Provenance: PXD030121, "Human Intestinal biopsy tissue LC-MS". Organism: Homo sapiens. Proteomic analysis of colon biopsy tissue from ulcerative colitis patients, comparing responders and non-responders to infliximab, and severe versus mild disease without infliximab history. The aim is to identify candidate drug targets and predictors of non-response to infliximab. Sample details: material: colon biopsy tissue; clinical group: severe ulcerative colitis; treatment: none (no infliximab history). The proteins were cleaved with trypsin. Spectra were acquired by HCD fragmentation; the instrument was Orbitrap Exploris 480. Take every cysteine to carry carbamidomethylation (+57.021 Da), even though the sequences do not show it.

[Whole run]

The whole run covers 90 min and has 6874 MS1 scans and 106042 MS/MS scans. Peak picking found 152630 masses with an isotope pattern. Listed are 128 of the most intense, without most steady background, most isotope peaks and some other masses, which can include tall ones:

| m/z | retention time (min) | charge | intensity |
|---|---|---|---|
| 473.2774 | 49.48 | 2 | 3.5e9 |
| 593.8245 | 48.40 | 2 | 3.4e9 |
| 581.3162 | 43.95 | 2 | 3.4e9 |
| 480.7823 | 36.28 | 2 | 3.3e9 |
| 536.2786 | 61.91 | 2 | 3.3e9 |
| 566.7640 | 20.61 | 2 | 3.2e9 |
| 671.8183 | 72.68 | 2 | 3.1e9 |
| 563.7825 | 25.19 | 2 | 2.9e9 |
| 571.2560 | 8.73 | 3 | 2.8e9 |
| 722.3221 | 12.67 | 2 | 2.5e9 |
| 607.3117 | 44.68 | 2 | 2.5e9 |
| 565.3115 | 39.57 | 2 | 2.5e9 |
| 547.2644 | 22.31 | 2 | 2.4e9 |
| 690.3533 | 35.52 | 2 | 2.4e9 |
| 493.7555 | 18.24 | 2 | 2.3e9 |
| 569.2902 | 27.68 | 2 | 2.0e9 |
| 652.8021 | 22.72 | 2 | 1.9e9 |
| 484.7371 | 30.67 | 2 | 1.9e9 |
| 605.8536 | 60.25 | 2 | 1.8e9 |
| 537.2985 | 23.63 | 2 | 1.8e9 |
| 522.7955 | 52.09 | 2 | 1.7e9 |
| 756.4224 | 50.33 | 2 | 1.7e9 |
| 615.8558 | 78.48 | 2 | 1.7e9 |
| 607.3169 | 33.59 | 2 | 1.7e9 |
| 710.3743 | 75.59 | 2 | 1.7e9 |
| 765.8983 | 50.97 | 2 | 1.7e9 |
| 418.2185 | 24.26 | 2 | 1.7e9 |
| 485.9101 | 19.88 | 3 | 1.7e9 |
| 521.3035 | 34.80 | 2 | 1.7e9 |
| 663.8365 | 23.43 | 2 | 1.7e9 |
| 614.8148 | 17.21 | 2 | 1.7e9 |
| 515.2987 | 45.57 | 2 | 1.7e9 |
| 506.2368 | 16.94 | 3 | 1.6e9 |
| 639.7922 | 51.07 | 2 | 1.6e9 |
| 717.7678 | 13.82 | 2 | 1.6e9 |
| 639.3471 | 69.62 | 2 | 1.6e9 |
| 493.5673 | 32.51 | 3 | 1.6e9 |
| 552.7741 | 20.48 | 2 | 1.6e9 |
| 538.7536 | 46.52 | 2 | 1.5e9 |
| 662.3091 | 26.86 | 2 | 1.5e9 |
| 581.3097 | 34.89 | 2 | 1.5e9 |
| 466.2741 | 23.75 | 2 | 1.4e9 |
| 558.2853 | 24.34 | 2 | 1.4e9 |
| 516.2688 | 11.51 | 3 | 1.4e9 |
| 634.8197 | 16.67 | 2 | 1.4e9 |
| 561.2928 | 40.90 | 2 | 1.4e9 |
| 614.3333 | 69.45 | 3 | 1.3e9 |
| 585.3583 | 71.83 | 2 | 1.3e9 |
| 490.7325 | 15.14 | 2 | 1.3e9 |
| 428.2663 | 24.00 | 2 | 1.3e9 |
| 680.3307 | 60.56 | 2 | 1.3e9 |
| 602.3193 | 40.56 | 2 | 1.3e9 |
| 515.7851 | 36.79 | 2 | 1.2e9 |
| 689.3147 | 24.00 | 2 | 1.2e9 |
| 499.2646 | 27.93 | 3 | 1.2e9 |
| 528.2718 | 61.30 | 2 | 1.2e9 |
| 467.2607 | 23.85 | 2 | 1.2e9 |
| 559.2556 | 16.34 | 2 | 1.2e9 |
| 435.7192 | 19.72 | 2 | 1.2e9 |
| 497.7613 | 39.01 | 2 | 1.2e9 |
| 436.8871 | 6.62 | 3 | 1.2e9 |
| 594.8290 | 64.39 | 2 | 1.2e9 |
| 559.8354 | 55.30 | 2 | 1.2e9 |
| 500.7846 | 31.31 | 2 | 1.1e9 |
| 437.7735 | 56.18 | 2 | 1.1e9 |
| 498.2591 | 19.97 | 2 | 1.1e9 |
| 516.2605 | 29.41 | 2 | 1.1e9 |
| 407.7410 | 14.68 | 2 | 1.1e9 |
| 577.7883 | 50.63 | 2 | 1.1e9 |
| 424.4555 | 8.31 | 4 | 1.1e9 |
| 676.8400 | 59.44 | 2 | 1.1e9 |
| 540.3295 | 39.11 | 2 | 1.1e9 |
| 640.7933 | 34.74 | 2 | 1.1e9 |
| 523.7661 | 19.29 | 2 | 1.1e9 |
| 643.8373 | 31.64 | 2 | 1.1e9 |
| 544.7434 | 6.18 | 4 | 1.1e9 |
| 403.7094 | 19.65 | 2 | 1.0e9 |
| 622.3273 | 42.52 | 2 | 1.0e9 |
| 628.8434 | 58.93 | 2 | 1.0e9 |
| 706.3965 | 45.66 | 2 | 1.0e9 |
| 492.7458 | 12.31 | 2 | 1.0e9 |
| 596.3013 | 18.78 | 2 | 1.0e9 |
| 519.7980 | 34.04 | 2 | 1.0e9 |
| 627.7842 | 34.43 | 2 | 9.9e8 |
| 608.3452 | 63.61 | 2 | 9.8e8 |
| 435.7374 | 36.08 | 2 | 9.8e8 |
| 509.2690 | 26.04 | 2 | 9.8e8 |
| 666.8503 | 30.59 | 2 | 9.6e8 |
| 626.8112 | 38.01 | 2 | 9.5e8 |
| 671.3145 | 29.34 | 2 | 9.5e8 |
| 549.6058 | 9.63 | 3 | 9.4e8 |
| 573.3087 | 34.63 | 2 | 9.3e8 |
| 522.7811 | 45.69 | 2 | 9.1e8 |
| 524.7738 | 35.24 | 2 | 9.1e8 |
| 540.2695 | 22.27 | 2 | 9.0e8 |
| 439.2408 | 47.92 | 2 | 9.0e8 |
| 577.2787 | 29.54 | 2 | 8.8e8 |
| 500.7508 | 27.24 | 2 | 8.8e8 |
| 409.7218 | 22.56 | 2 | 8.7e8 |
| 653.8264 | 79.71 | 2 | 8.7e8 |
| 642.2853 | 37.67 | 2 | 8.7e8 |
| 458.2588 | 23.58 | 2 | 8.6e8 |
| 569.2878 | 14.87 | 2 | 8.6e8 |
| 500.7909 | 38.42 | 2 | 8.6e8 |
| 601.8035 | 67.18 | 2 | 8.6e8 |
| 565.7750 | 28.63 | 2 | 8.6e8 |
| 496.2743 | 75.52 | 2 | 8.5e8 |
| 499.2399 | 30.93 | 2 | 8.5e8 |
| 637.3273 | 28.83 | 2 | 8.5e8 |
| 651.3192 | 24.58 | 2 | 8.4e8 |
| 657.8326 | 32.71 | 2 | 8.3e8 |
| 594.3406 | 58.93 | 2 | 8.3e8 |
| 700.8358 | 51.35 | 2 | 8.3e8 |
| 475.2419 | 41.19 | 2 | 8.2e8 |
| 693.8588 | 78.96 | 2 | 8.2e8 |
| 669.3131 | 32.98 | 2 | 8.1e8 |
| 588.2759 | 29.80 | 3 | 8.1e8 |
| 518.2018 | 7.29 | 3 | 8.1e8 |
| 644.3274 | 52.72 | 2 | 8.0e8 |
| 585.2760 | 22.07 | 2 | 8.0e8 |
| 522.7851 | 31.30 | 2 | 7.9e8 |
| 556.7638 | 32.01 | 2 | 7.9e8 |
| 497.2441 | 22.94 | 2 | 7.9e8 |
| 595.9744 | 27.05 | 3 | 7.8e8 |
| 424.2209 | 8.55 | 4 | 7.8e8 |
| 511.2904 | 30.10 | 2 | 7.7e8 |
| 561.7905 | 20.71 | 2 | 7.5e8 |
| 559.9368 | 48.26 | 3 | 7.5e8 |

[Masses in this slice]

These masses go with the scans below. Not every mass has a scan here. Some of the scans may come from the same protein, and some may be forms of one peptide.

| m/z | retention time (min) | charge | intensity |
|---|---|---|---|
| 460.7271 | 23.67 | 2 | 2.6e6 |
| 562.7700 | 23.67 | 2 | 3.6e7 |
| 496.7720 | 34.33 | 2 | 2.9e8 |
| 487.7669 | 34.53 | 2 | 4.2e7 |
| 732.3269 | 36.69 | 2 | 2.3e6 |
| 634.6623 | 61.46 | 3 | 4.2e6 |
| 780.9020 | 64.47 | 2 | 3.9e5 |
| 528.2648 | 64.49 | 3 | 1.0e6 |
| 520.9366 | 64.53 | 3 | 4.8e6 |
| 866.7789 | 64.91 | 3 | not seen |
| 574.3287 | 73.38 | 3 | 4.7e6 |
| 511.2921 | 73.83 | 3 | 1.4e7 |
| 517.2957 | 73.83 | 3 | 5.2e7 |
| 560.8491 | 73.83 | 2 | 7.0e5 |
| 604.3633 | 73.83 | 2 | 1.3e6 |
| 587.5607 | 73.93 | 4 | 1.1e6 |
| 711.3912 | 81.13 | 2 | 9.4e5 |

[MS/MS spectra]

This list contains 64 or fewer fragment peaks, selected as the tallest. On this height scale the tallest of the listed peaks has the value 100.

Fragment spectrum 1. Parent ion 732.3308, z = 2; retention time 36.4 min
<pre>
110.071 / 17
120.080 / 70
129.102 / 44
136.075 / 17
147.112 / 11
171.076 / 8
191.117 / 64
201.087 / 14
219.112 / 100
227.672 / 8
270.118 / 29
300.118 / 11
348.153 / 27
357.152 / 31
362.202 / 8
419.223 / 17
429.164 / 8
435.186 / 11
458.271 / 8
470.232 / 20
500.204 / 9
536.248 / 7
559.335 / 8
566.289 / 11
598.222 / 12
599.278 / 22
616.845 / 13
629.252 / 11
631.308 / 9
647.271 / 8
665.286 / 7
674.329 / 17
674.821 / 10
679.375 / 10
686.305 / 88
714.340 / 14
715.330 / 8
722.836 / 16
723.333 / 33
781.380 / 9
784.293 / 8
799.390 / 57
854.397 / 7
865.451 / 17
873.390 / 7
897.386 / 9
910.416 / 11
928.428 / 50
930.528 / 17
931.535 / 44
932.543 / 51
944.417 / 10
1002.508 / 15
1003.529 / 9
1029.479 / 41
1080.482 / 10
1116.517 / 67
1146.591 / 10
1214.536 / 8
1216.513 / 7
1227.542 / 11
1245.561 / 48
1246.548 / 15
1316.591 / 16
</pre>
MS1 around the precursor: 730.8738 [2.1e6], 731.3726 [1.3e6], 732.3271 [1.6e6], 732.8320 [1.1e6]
Assignment: FAESTEISELSHN
Conf.: 99%
Source protein: Thioredoxin domain-containing protein 12 (TXNDC12, O95881)
Labelled peaks:
y2: 270.118
y3: 357.152
y4: 470.232
y5: 599.278
y6: 686.305
y7: 799.390
y8: 928.428
y9: 1029.479
y10: 1116.517
y11: 1245.561
y12: 1316.591
b2: 219.112
b3: 348.153
b4: 435.186
b6: 665.286
y7-18: 781.380
y8-18: 910.416
y11-18: 1227.542
b6-18: 647.271
a2: 191.117
p-18^2: 723.333
internal-AE: 201.087
immonium H: 110.071
immonium F: 120.080

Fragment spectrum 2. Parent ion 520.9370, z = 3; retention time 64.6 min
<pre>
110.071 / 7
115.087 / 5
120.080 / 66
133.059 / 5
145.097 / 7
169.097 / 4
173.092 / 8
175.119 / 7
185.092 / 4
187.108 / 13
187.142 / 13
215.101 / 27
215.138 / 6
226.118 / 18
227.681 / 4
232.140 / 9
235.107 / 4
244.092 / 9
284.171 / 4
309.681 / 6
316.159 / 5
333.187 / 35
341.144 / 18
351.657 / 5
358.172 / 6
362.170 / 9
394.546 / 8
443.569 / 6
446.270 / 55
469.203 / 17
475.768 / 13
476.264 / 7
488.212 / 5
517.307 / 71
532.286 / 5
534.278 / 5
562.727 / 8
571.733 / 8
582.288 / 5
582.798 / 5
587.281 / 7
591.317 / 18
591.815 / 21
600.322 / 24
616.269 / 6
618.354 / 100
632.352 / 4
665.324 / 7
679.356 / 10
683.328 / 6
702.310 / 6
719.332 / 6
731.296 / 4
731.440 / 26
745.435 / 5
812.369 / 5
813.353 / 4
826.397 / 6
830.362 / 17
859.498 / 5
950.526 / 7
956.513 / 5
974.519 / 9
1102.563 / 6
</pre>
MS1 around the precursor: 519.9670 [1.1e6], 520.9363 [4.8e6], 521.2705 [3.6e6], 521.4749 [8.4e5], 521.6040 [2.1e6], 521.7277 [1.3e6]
Assignment: VDFPQDQLTALTGR
Conf.: 99%
Source protein: Malate dehydrogenase, mitochondrial (MDH2, P40926)
Labelled peaks:
y1: 175.119
y2: 232.140
y3: 333.187
y4: 446.270
y5: 517.307
y6: 618.354
y6^2: 309.681
y7: 731.440
y8: 859.498
y9: 974.519
y11^2: 600.322
b2: 215.101
b3: 362.170
b5: 587.281
b6: 702.310
b7: 830.362
y3-17: 316.159
y9-18: 956.513
y11-18^2: 591.317
a2: 187.108
internal-TA-28: 145.097
internal-TA: 173.092
internal-LT-28: 187.142
internal-LT: 215.138
internal-PQ: 226.118
internal-QD: 244.092
internal-PQD: 341.144
internal-PQDQ: 469.203
internal-DFPQ: 488.212
internal-PQDQL: 582.288
immonium F: 120.080
y11-18^2 13C: 591.815

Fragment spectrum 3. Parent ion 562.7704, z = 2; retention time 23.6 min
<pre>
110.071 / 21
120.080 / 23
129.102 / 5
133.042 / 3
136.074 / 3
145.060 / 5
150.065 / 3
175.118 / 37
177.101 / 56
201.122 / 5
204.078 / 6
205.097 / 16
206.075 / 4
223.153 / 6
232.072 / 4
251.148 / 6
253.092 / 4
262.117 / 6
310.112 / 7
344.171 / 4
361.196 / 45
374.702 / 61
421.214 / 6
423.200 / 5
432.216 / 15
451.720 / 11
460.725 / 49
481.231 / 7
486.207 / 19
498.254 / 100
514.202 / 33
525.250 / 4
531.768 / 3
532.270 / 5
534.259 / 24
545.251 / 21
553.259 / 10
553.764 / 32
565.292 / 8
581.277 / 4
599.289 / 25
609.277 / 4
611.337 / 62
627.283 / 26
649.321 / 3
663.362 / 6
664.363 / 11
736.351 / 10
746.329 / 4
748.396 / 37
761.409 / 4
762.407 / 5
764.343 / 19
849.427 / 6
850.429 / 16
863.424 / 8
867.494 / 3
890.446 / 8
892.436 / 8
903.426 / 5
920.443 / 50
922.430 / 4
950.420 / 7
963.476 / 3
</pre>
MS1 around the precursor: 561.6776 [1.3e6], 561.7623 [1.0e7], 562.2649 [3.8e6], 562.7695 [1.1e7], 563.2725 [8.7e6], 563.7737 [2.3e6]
Assignment: GFGDHIHWR
Conf.: 99%
Source protein: Thioredoxin domain-containing protein 12 (TXNDC12, O95881)
Labelled peaks:
y1: 175.118
y2: 361.196
y3: 498.254
y4: 611.337
y5: 748.396
y5^2: 374.702
y6: 863.424
y6^2: 432.216
y7: 920.443
y7^2: 460.725
y8^2: 534.259
b2: 205.097
b3: 262.117
b5: 514.202
b6: 627.283
b7: 764.343
b8: 950.420
y2-17: 344.171
y3-17: 481.231
y7-18^2: 451.720
y8-18^2: 525.250
b6-18: 609.277
b7-18: 746.329
a2: 177.101
a5: 486.207
a6: 599.289
a7: 736.351
a8: 922.430
p-18^2: 553.764
internal-HI-28: 223.153
internal-HI: 251.148
internal-DH: 253.092
internal-GDH: 310.112
immonium H: 110.071
immonium F: 120.080

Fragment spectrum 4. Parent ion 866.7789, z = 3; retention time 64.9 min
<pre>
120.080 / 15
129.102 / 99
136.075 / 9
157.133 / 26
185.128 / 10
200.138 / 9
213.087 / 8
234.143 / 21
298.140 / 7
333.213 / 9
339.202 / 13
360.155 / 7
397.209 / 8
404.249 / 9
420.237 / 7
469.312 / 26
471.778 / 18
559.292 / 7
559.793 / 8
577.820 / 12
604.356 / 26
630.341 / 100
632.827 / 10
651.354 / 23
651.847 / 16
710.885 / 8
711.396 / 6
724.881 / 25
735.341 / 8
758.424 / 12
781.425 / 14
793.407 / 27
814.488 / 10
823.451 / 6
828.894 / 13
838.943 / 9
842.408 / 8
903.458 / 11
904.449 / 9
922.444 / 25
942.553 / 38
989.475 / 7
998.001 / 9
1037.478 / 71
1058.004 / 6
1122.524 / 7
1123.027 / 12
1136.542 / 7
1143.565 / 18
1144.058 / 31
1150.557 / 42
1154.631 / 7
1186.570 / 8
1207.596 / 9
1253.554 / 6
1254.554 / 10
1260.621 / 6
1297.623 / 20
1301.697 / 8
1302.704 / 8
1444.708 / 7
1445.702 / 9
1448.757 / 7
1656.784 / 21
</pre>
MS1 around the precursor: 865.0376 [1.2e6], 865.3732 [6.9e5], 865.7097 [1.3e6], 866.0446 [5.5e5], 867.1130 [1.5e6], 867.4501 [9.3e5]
Assignment: AIKPGHPLQPDFFLDEYPEAVSK
Conf.: 99%
Source protein: Hydroxysteroid dehydrogenase-like protein 2 (HSDL2, Q6YN16)
Labelled peaks:
y2: 234.143
y3: 333.213
y4: 404.249
y6: 630.341
y7: 793.407
y7^2: 397.209
y8: 922.444
y9: 1037.478
y10: 1150.557
y11: 1297.623
y12: 1444.708
y14: 1656.784
y14^2: 828.894
y17^2: 998.001
y20^2: 1143.565
y21^2: 1207.596
b2: 185.128
b6: 604.356
b8: 814.488
b9: 942.553
b9^2: 471.778
b11: 1154.631
b11^2: 577.820
b12: 1301.697
b12^2: 651.354
b13: 1448.757
b13^2: 724.881
b14^2: 781.425
b15^2: 838.943
b16^2: 903.458
y1-18: 129.102
y8-18: 904.449
y17-17^2: 989.475
y18-17^2: 1058.004
a2: 157.133
internal-PD: 213.087
internal-PEA: 298.140
internal-PLQ: 339.202
internal-PDF: 360.155
internal-KPGH: 420.237
immonium F: 120.080
immonium Y: 136.075
y20^2 13C: 1144.058
b12 13C: 1302.704
y12 13C: 1445.702

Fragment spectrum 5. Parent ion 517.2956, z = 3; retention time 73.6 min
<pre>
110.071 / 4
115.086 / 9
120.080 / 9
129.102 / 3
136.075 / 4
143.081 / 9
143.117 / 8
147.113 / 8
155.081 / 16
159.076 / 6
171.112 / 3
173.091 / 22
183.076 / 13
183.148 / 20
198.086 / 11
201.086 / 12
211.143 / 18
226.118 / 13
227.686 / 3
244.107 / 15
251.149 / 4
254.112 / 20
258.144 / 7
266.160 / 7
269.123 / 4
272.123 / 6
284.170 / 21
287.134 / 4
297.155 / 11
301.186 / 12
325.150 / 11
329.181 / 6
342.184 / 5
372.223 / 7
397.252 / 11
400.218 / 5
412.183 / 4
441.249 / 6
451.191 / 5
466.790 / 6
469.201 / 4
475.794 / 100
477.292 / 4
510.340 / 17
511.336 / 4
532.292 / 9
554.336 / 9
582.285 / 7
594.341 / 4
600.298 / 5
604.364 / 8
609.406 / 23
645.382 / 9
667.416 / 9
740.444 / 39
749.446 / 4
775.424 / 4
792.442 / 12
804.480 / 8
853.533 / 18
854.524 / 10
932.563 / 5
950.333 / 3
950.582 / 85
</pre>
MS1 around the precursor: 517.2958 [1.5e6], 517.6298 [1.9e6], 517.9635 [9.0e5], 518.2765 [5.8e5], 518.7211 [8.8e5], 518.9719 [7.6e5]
Assignment: EAAASGLPLMVIIHK
Conf.: 99%
Source protein: Thioredoxin domain-containing protein 12 (TXNDC12, O95881)
Labelled peaks:
y1: 147.113
y2: 284.170
y3: 397.252
y4: 510.340
y5: 609.406
y6: 740.444
y7: 853.533
y8: 950.582
y8^2: 475.794
y11^2: 604.364
b2: 201.086
b3: 272.123
b7: 600.298
y1-18: 129.102
y2-18: 266.160
b2-18: 183.076
b3-18: 254.112
b4-18: 325.150
b5-18: 412.183
b6-18: 469.201
b7-18: 582.285
a2: 173.091
internal-AA-28: 115.086
internal-AA: 143.081
internal-GL-28: 143.117
internal-AS: 159.076
internal-GL: 171.112
internal-LP-28: 183.148
internal-LP: 211.143
internal-IH: 251.149
internal-SGL: 258.144
internal-AASG: 287.134
internal-ASGL: 329.181
internal-PLM: 342.184
internal-PLMV: 441.249
internal-PLMVI: 554.336
internal-PLMVII: 667.416
immonium H: 110.071

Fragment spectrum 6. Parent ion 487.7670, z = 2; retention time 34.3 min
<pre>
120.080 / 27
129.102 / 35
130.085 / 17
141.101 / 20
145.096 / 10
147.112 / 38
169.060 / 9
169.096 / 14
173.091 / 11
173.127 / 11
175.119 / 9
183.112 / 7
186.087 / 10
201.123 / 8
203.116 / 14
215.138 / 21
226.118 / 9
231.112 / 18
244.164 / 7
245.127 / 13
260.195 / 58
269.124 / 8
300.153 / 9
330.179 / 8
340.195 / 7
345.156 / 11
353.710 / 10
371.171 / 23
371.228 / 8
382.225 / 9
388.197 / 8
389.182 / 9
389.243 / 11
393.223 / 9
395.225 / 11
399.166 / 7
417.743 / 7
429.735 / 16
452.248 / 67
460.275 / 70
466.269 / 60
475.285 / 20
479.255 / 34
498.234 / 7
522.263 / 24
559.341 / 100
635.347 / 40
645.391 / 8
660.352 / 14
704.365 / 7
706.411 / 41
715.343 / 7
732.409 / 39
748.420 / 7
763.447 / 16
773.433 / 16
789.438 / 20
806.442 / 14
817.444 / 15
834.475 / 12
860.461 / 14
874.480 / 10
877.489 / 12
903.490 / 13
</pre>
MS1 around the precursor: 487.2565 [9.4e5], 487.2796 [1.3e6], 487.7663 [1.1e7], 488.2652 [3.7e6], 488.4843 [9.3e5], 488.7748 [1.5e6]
Assignment: ANT(-18.01)FVAELK
Conf.: 90%
Source protein: Malate dehydrogenase, mitochondrial (MDH2, P40926)
Labelled peaks:
y1: 147.112
y2: 260.195
y3: 389.243
y4: 460.275
y5: 559.341
y6: 706.411
y6^2: 353.710
y7: 789.438
y7^2: 395.225
y8: 903.490
y8^2: 452.248
b2: 186.087
b3: 269.124
b7: 715.343
y1-18: 129.102
y1-17: 130.085
y3-18: 371.228
b2-17: 169.060
b4-17: 399.166
b5-17: 498.234
p-17^2: 479.255
internal-T(-18.01)F-28: 203.116
internal-T(-18.01)F: 231.112
internal-VAE: 300.153
internal-T(-18.01)FV: 330.179
internal-NT(-18.01)F: 345.156
immonium F: 120.080

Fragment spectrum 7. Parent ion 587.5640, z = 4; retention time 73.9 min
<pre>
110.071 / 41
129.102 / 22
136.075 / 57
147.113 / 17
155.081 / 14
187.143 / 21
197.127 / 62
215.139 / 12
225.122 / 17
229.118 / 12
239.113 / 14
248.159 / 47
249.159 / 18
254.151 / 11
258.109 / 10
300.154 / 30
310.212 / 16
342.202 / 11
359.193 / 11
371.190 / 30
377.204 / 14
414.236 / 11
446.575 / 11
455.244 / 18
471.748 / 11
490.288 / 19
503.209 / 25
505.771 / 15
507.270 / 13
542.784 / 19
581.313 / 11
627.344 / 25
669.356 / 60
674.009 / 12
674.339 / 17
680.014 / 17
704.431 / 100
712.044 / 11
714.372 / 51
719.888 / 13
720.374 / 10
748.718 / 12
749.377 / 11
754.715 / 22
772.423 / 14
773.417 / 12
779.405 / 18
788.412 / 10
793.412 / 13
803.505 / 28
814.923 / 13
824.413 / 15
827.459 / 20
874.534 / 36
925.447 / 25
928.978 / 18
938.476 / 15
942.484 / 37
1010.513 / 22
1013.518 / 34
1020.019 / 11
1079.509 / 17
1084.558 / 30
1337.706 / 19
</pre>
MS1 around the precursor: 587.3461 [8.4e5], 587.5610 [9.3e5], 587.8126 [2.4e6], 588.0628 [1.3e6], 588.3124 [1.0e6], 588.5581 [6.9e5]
Assignment: unassigned

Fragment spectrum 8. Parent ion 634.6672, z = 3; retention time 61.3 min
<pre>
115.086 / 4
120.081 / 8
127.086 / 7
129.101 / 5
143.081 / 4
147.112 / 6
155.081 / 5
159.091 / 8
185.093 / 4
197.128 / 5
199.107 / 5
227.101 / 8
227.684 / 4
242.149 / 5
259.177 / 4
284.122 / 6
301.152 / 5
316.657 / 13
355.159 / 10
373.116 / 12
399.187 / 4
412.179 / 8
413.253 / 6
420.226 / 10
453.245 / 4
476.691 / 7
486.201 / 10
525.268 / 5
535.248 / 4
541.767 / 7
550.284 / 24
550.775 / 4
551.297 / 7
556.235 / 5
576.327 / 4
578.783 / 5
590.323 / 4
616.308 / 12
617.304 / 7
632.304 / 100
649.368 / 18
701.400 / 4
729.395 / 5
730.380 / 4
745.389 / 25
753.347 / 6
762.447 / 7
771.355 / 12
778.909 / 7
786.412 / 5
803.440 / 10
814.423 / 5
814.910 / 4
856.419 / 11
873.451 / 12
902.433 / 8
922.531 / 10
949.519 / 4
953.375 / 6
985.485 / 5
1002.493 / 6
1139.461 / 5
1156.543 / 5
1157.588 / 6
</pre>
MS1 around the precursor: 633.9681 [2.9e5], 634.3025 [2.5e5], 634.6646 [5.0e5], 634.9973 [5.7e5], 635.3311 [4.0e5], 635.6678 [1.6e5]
Assignment: AAVK(+43.01)GYLGPEQLPDCLK
Conf.: 90%
Source protein: Malate dehydrogenase, mitochondrial (MDH2, P40926)
Labelled peaks:
y1: 147.112
y3: 420.226
y4: 535.248
y5: 632.304
y5^2: 316.657
y6: 745.389
y7: 873.451
y8: 1002.493
y9^2: 550.284
y10^2: 578.783
b2: 143.081
b3: 242.149
b4: 413.253
b8: 803.440
b11: 1157.588
y1-18: 129.101
y7-17: 856.419
y9-17^2: 541.767
b5-17: 453.245
b6-17: 616.308
b7-17: 729.395
b8-17: 786.412
a2: 115.086
internal-GP-28: 127.086
internal-GP: 155.081
internal-PE-28: 199.107
internal-PE: 227.101
internal-GPE: 284.122
internal-PEQ: 355.159
internal-PDC: 373.116
internal-GPEQ: 412.179
internal-LPDC: 486.201

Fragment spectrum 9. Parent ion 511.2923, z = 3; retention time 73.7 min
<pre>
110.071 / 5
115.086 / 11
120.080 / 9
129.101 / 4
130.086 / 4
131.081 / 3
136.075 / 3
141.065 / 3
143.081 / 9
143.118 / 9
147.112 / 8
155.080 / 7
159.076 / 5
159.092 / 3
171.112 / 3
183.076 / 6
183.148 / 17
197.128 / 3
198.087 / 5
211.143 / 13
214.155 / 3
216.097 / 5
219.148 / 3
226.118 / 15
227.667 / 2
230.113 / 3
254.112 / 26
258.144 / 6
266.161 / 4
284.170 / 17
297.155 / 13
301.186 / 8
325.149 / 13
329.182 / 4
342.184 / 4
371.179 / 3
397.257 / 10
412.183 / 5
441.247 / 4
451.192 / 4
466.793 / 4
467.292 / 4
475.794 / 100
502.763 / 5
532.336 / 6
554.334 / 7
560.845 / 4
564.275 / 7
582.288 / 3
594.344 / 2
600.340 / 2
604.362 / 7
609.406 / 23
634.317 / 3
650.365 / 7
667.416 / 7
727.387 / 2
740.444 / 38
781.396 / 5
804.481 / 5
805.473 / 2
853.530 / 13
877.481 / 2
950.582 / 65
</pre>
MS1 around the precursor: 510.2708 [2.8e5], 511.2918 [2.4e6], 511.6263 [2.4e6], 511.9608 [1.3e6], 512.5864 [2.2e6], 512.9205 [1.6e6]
Compared with scan 5, this peptide measures about 18.01 Da lighter. The peaks in common include scan 5's y2, y3, y5, y6, y7, y8, y8^2 and y11^2. Moved by the same mass: that scan's b2 to 183.076, b3 to 254.112, b7 to 582.288.
Assignment: (-18.01)-EAAASGLPLMVIIHK
Conf.: 75%
Also possible: something else (25%)
Source protein: Thioredoxin domain-containing protein 12 (TXNDC12, O95881), if the peptide is right
Labelled peaks:
y1: 147.112
y2: 284.170
y3: 397.257
y5: 609.406
y6: 740.444
y7: 853.530
y8: 950.582
y8^2: 475.794
y9^2: 532.336
y10^2: 560.845
y11^2: 604.362
b2: 183.076
b3: 254.112
b4: 325.149
b5: 412.183
b7: 582.288
y1-18: 129.101
y1-17: 130.086
y2-18: 266.161
b6-18: 451.192
b7-18: 564.275
a2: 155.080
a3: 226.118
a4: 297.155
internal-AA-28: 115.086
internal-AS-28: 131.081
internal-AS-18: 141.065
internal-AA: 143.081
internal-GL-28: 143.118
internal-AS: 159.076
internal-GL: 171.112
internal-LP-28: 183.148
internal-ASG-18: 198.087
internal-LP: 211.143
internal-ASG: 216.097
internal-AAS: 230.113
internal-SGL: 258.144
internal-ASGL: 329.182
internal-PLM: 342.184
internal-PLMVI: 554.334
internal-PLMVII: 667.416
immonium H: 110.071

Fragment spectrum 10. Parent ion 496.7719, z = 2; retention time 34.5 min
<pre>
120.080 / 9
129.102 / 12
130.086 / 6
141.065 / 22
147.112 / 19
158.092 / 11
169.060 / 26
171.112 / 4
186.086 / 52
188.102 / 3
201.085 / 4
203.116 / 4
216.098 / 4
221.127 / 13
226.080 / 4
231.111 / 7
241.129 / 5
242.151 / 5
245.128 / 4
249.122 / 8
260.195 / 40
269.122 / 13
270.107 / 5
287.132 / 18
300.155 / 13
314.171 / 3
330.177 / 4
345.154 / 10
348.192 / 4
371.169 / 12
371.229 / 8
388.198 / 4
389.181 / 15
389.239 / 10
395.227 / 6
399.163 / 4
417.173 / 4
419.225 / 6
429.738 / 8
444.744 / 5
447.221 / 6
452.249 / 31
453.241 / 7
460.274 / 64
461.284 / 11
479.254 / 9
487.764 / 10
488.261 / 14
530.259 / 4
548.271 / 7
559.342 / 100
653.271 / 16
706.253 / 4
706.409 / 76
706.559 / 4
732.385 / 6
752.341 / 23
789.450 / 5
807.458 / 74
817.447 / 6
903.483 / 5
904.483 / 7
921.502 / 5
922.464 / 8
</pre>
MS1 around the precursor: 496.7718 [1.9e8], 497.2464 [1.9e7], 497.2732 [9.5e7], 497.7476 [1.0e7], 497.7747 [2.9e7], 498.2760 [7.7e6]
Against scan 6, this peptide measures about 18.01 Da heavier. Shared peaks include that scan's b2, y1, y2, y3, y4, y5 and y6. Shifted by that mass: that scan's b3 to 287.132, y7 to 807.458, y8 to 921.502.
Assignment: ANTFVAELK
Conf.: 99%
Source protein: Malate dehydrogenase, mitochondrial (MDH2, P40926)
Labelled peaks:
y1: 147.112
y2: 260.195
y3: 389.239
y4: 460.274
y5: 559.342
y6: 706.409
y7: 807.458
y8: 921.502
b2: 186.086
b3: 287.132
y1-18: 129.102
y1-17: 130.086
y3-18: 371.229
y7-18: 789.450
y7-18^2: 395.227
y8-18: 903.483
y8-18^2: 452.249
b2-17: 169.060
b3-18: 269.122
b3-17: 270.107
b4-17: 417.173
a2: 158.092
p-18^2: 487.764
p-17^2: 488.261
internal-VA: 171.112
internal-NT-28: 188.102
internal-AE: 201.085
internal-NT: 216.098
internal-TF-28: 221.127
internal-TF-18: 231.111
internal-TF: 249.122
internal-VAE: 300.155
internal-AEL: 314.171
internal-TFV-18: 330.177
internal-TFV: 348.192
internal-TFVA: 419.225
internal-FVAE: 447.221
immonium F: 120.080

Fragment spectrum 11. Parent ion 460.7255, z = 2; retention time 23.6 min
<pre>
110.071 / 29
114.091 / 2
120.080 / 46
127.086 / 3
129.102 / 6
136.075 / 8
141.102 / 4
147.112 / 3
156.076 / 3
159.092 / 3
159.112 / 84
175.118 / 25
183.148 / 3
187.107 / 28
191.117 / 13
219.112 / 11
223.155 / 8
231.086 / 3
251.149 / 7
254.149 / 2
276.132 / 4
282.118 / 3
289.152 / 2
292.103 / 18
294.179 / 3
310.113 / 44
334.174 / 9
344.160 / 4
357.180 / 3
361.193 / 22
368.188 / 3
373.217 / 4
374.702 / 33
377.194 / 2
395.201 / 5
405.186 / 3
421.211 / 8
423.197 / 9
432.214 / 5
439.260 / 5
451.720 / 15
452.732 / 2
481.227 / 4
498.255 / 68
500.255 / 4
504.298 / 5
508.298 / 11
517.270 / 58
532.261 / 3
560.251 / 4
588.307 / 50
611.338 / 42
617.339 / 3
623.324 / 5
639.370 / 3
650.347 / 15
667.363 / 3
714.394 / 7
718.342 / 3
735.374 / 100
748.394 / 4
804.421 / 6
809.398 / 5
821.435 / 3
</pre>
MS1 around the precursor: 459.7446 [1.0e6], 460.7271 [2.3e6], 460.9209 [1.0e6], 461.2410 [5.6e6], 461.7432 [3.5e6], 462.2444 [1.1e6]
Relative to scan 3, the neutral mass is about 204.09 Da lighter. The two peak together, so the shorter may have broken off the longer in the ion source. Recurring here: scan 3's y1, y2, y3, y4, y5, y5^2 and y6^2. Moved by the same mass: scan 3's b5 to 310.113 (b3 here), b6 to 423.197 (b4 here), b7 to 560.251 (b5 here).
Assignment: GDHIHWR
Conf.: 99%
Source protein: Thioredoxin domain-containing protein 12 (TXNDC12, O95881)
Labelled peaks:
y1: 175.118
y2: 361.193
y3: 498.255
y4: 611.338
y5: 748.394
y5^2: 374.702
y6^2: 432.214
b3: 310.113
b4: 423.197
b5: 560.251
y3-17: 481.227
b3-18: 292.103
b4-18: 405.186
a3: 282.118
a4: 395.201
a5: 532.261
p-18^2: 451.720
immonium H: 110.071
immonium W: 159.092

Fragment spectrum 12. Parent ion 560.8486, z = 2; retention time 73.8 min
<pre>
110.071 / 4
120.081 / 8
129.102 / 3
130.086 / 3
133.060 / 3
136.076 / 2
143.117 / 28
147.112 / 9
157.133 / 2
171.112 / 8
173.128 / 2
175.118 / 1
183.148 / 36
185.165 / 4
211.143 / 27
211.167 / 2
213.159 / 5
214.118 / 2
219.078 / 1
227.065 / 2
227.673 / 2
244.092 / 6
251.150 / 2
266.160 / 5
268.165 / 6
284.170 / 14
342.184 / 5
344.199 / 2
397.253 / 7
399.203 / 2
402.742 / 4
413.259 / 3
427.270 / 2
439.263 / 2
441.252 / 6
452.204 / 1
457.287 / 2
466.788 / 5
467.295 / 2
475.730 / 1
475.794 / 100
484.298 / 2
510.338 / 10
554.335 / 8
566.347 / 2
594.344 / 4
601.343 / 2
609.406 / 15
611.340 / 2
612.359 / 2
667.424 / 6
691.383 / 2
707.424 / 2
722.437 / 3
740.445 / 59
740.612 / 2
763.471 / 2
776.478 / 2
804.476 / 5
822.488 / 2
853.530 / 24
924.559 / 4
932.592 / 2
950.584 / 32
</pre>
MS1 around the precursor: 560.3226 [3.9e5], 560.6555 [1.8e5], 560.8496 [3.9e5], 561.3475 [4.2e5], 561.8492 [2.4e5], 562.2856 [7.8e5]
Relative to scan 5, the neutral mass is about 429.18 Da lighter. The two peak together, so the shorter may have broken off the longer in the ion source. Shared peaks include that scan's y2, y3, y4, y5, y6, y7, y8 and y8^2. Moved by the same mass: scan 5's b7 to 171.112 (b2 here).
Assignment: GLPLMVIIHK
Conf.: 99%
Source protein: Thioredoxin domain-containing protein 12 (TXNDC12, O95881)
Labelled peaks:
y1: 147.112
y2: 284.170
y3: 397.253
y4: 510.338
y5: 609.406
y6: 740.445
y7: 853.530
y7^2: 427.270
y8: 950.584
y8^2: 475.794
b2: 171.112
b3: 268.165
y1-18: 129.102
y1-17: 130.086
y2-18: 266.160
a2: 143.117
internal-LP-28: 183.148
internal-VI-28: 185.165
internal-LP: 211.143
internal-VI: 213.159
internal-IH: 251.150
internal-PLM: 342.184
internal-LMV: 344.199
internal-PLMV: 441.252
internal-PLMVI: 554.335
immonium H: 110.071

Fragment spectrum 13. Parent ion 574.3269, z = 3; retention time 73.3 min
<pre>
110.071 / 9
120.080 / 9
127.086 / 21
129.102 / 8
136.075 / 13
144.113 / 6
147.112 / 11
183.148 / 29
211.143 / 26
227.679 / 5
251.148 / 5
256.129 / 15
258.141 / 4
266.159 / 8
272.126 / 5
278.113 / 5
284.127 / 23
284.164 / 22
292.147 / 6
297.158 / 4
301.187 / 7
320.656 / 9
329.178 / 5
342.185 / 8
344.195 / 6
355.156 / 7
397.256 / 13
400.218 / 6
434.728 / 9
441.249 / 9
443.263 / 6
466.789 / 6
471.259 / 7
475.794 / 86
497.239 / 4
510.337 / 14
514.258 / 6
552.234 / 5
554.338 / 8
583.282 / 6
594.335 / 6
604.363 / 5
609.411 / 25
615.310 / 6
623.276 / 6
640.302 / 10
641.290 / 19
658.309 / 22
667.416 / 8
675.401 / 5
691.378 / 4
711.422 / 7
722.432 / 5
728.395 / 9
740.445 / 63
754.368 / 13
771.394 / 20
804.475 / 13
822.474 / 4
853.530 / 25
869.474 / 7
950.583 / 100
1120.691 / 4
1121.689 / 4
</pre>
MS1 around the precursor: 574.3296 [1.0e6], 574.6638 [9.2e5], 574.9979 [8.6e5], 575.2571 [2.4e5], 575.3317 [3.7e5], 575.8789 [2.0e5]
Assignment: unassigned

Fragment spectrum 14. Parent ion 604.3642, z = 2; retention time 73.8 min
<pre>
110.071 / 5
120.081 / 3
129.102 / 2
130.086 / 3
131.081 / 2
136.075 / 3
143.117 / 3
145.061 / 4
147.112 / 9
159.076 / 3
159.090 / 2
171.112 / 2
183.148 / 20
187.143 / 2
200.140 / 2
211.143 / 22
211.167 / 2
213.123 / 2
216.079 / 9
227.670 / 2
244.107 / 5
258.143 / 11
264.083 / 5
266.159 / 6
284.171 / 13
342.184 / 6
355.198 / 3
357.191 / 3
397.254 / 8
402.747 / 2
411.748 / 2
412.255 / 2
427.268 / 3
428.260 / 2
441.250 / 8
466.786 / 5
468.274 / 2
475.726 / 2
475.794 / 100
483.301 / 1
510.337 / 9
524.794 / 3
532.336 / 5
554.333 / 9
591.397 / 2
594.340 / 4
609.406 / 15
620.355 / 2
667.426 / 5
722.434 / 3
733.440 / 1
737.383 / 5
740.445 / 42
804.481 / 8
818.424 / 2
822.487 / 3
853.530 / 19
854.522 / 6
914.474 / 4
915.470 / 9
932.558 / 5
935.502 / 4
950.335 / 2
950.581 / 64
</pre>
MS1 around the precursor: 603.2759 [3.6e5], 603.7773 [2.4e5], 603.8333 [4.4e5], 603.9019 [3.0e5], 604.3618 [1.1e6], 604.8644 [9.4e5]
Against scan 12, the neutral mass is about 87.03 Da heavier. The two peak together, so the shorter may have broken off the longer in the ion source. Shared peaks include that scan's y3, y4, y5, y6, y7, y7^2, y8 and y8^2. Shifted by that mass: scan 12's b2 to 258.143 (b3 here), b3 to 355.198 (b4 here).
Assignment: SGLPLMVIIHK
Conf.: 99%
Source protein: Thioredoxin domain-containing protein 12 (TXNDC12, O95881)
Labelled peaks:
y1: 147.112
y2: 284.171
y3: 397.254
y4: 510.337
y5: 609.406
y6: 740.445
y7: 853.530
y7^2: 427.268
y8: 950.581
y8^2: 475.794
y9^2: 532.336
b2: 145.061
b3: 258.143
b4: 355.198
y1-18: 129.102
y1-17: 130.086
y2-18: 266.159
internal-GL-28: 143.117
internal-GL: 171.112
internal-LP-28: 183.148
internal-LP: 211.143
internal-PLM: 342.184
internal-PLMV: 441.250
internal-PLMVI: 554.333
immonium H: 110.071

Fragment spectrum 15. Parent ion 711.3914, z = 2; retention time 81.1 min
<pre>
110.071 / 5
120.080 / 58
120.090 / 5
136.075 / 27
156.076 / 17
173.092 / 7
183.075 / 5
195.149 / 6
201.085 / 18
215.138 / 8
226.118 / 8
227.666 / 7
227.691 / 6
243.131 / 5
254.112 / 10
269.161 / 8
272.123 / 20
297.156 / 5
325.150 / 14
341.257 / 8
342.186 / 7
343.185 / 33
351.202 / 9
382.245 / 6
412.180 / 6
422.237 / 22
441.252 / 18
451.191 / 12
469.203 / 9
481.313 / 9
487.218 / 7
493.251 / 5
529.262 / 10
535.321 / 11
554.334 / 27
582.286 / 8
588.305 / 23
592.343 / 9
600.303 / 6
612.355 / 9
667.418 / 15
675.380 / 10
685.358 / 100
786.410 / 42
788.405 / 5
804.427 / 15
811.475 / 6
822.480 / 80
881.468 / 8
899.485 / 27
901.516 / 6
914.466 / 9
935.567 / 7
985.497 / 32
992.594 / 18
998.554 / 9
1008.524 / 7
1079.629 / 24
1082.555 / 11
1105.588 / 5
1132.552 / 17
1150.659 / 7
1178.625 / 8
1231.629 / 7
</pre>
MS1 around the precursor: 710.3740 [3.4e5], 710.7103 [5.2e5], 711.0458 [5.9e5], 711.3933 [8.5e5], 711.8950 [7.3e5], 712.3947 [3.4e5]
Compared with scan 5, the neutral mass is about 128.10 Da lighter. The peaks in common include scan 5's b2, b3 and b7. Shifted by that mass: scan 5's y2 to 156.076 (y1 here), y3 to 269.161 (y2 here), y4 to 382.245 (y3 here), y5 to 481.313 (y4 here), y6 to 612.355 (y5 here).
Assignment: EAAASGLPLMVIIH
Conf.: 99%
Source protein: Thioredoxin domain-containing protein 12 (TXNDC12, O95881)
Labelled peaks:
y1: 156.076
y2: 269.161
y3: 382.245
y4: 481.313
y5: 612.355
y7: 822.480
y8: 935.567
y9: 992.594
y10: 1079.629
y11: 1150.659
b2: 201.085
b3: 272.123
b6: 487.218
b7: 600.303
b2-18: 183.075
b3-18: 254.112
b4-18: 325.150
b5-18: 412.180
b6-18: 469.203
b7-18: 582.286
a2: 173.092
internal-PLM: 342.186
internal-PLMV: 441.252
internal-PLMVI: 554.334
internal-PLMVII: 667.418
immonium H: 110.071

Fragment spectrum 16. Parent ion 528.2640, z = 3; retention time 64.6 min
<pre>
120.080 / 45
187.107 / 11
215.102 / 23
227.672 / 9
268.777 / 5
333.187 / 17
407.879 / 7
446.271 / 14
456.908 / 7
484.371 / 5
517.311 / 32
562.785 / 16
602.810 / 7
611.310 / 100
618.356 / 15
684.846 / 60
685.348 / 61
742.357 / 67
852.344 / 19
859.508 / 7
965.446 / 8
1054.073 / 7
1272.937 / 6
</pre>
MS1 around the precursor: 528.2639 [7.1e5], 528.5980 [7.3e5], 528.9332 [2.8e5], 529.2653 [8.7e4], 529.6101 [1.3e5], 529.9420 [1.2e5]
Compared with scan 2, this peptide measures about 21.98 Da heavier. Recurring here: scan 2's b2, y3, y4, y5, y6 and y8. Shifted by that mass, divided by the ion's charge: scan 2's b7 to 852.344, y11^2 to 611.310.
Assignment: VDFPQDQLTALTGR with a sodium ion in place of a proton (+21.982 Da); the site is not settled
Conf.: 90%
Source protein: Malate dehydrogenase, mitochondrial (MDH2, P40926)
Labelled peaks:
y3: 333.187
y4: 446.271
y5: 517.311
y6: 618.356
y8: 859.508
y10^2: 562.785
y11^2: 611.310
y11^3: 407.879
y12^2: 684.846
y13^2: 742.357
b2: 215.102
b7: 852.344
a2: 187.107
immonium F: 120.080
y12^2 13C: 685.348

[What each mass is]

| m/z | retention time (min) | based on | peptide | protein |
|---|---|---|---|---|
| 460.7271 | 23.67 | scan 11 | GDHIHWR | TXNDC12 |
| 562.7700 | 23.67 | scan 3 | GFGDHIHWR | TXNDC12 |
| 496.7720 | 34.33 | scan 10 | ANTFVAELK | MDH2 |
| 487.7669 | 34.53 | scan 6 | ANT(-18.01)FVAELK | MDH2 |
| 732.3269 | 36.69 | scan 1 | FAESTEISELSHN | TXNDC12 |
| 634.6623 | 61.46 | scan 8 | AAVK(+43.01)GYLGPEQLPDCLK | MDH2 |
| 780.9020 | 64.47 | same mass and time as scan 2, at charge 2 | VDFPQDQLTALTGR | MDH2 |
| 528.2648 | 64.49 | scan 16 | VDFPQDQLTALTGR with a sodium ion in place of a proton (+21.982 Da) (unlocalised) | MDH2 |
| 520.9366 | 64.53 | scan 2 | VDFPQDQLTALTGR | MDH2 |
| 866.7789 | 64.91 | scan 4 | AIKPGHPLQPDFFLDEYPEAVSK | HSDL2 |
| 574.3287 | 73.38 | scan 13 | unknown | - |
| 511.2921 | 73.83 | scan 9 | (-18.01)-EAAASGLPLMVIIHK (uncertain) | TXNDC12, if the peptide is right |
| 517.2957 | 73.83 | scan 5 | EAAASGLPLMVIIHK | TXNDC12 |
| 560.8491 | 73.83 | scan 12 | GLPLMVIIHK | TXNDC12 |
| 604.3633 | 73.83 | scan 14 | SGLPLMVIIHK | TXNDC12 |
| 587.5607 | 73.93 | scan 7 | unknown | - |
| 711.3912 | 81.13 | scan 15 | EAAASGLPLMVIIH | TXNDC12 |

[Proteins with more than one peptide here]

- Scans 1, 3, 5, 11, 12, 14 and 15: 7 peptides of Thioredoxin domain-containing protein 12 (TXNDC12, O95881). These scans cover residues 33-41, 49-63 and 76-88 of its 172 residues. Scan 9 may belong here too.
- Scans 2, 6, 8, 10 and 16: 3 peptides of Malate dehydrogenase, mitochondrial (MDH2, P40926). These scans cover residues 75-91, 177-185 and 216-229 of its 338 residues.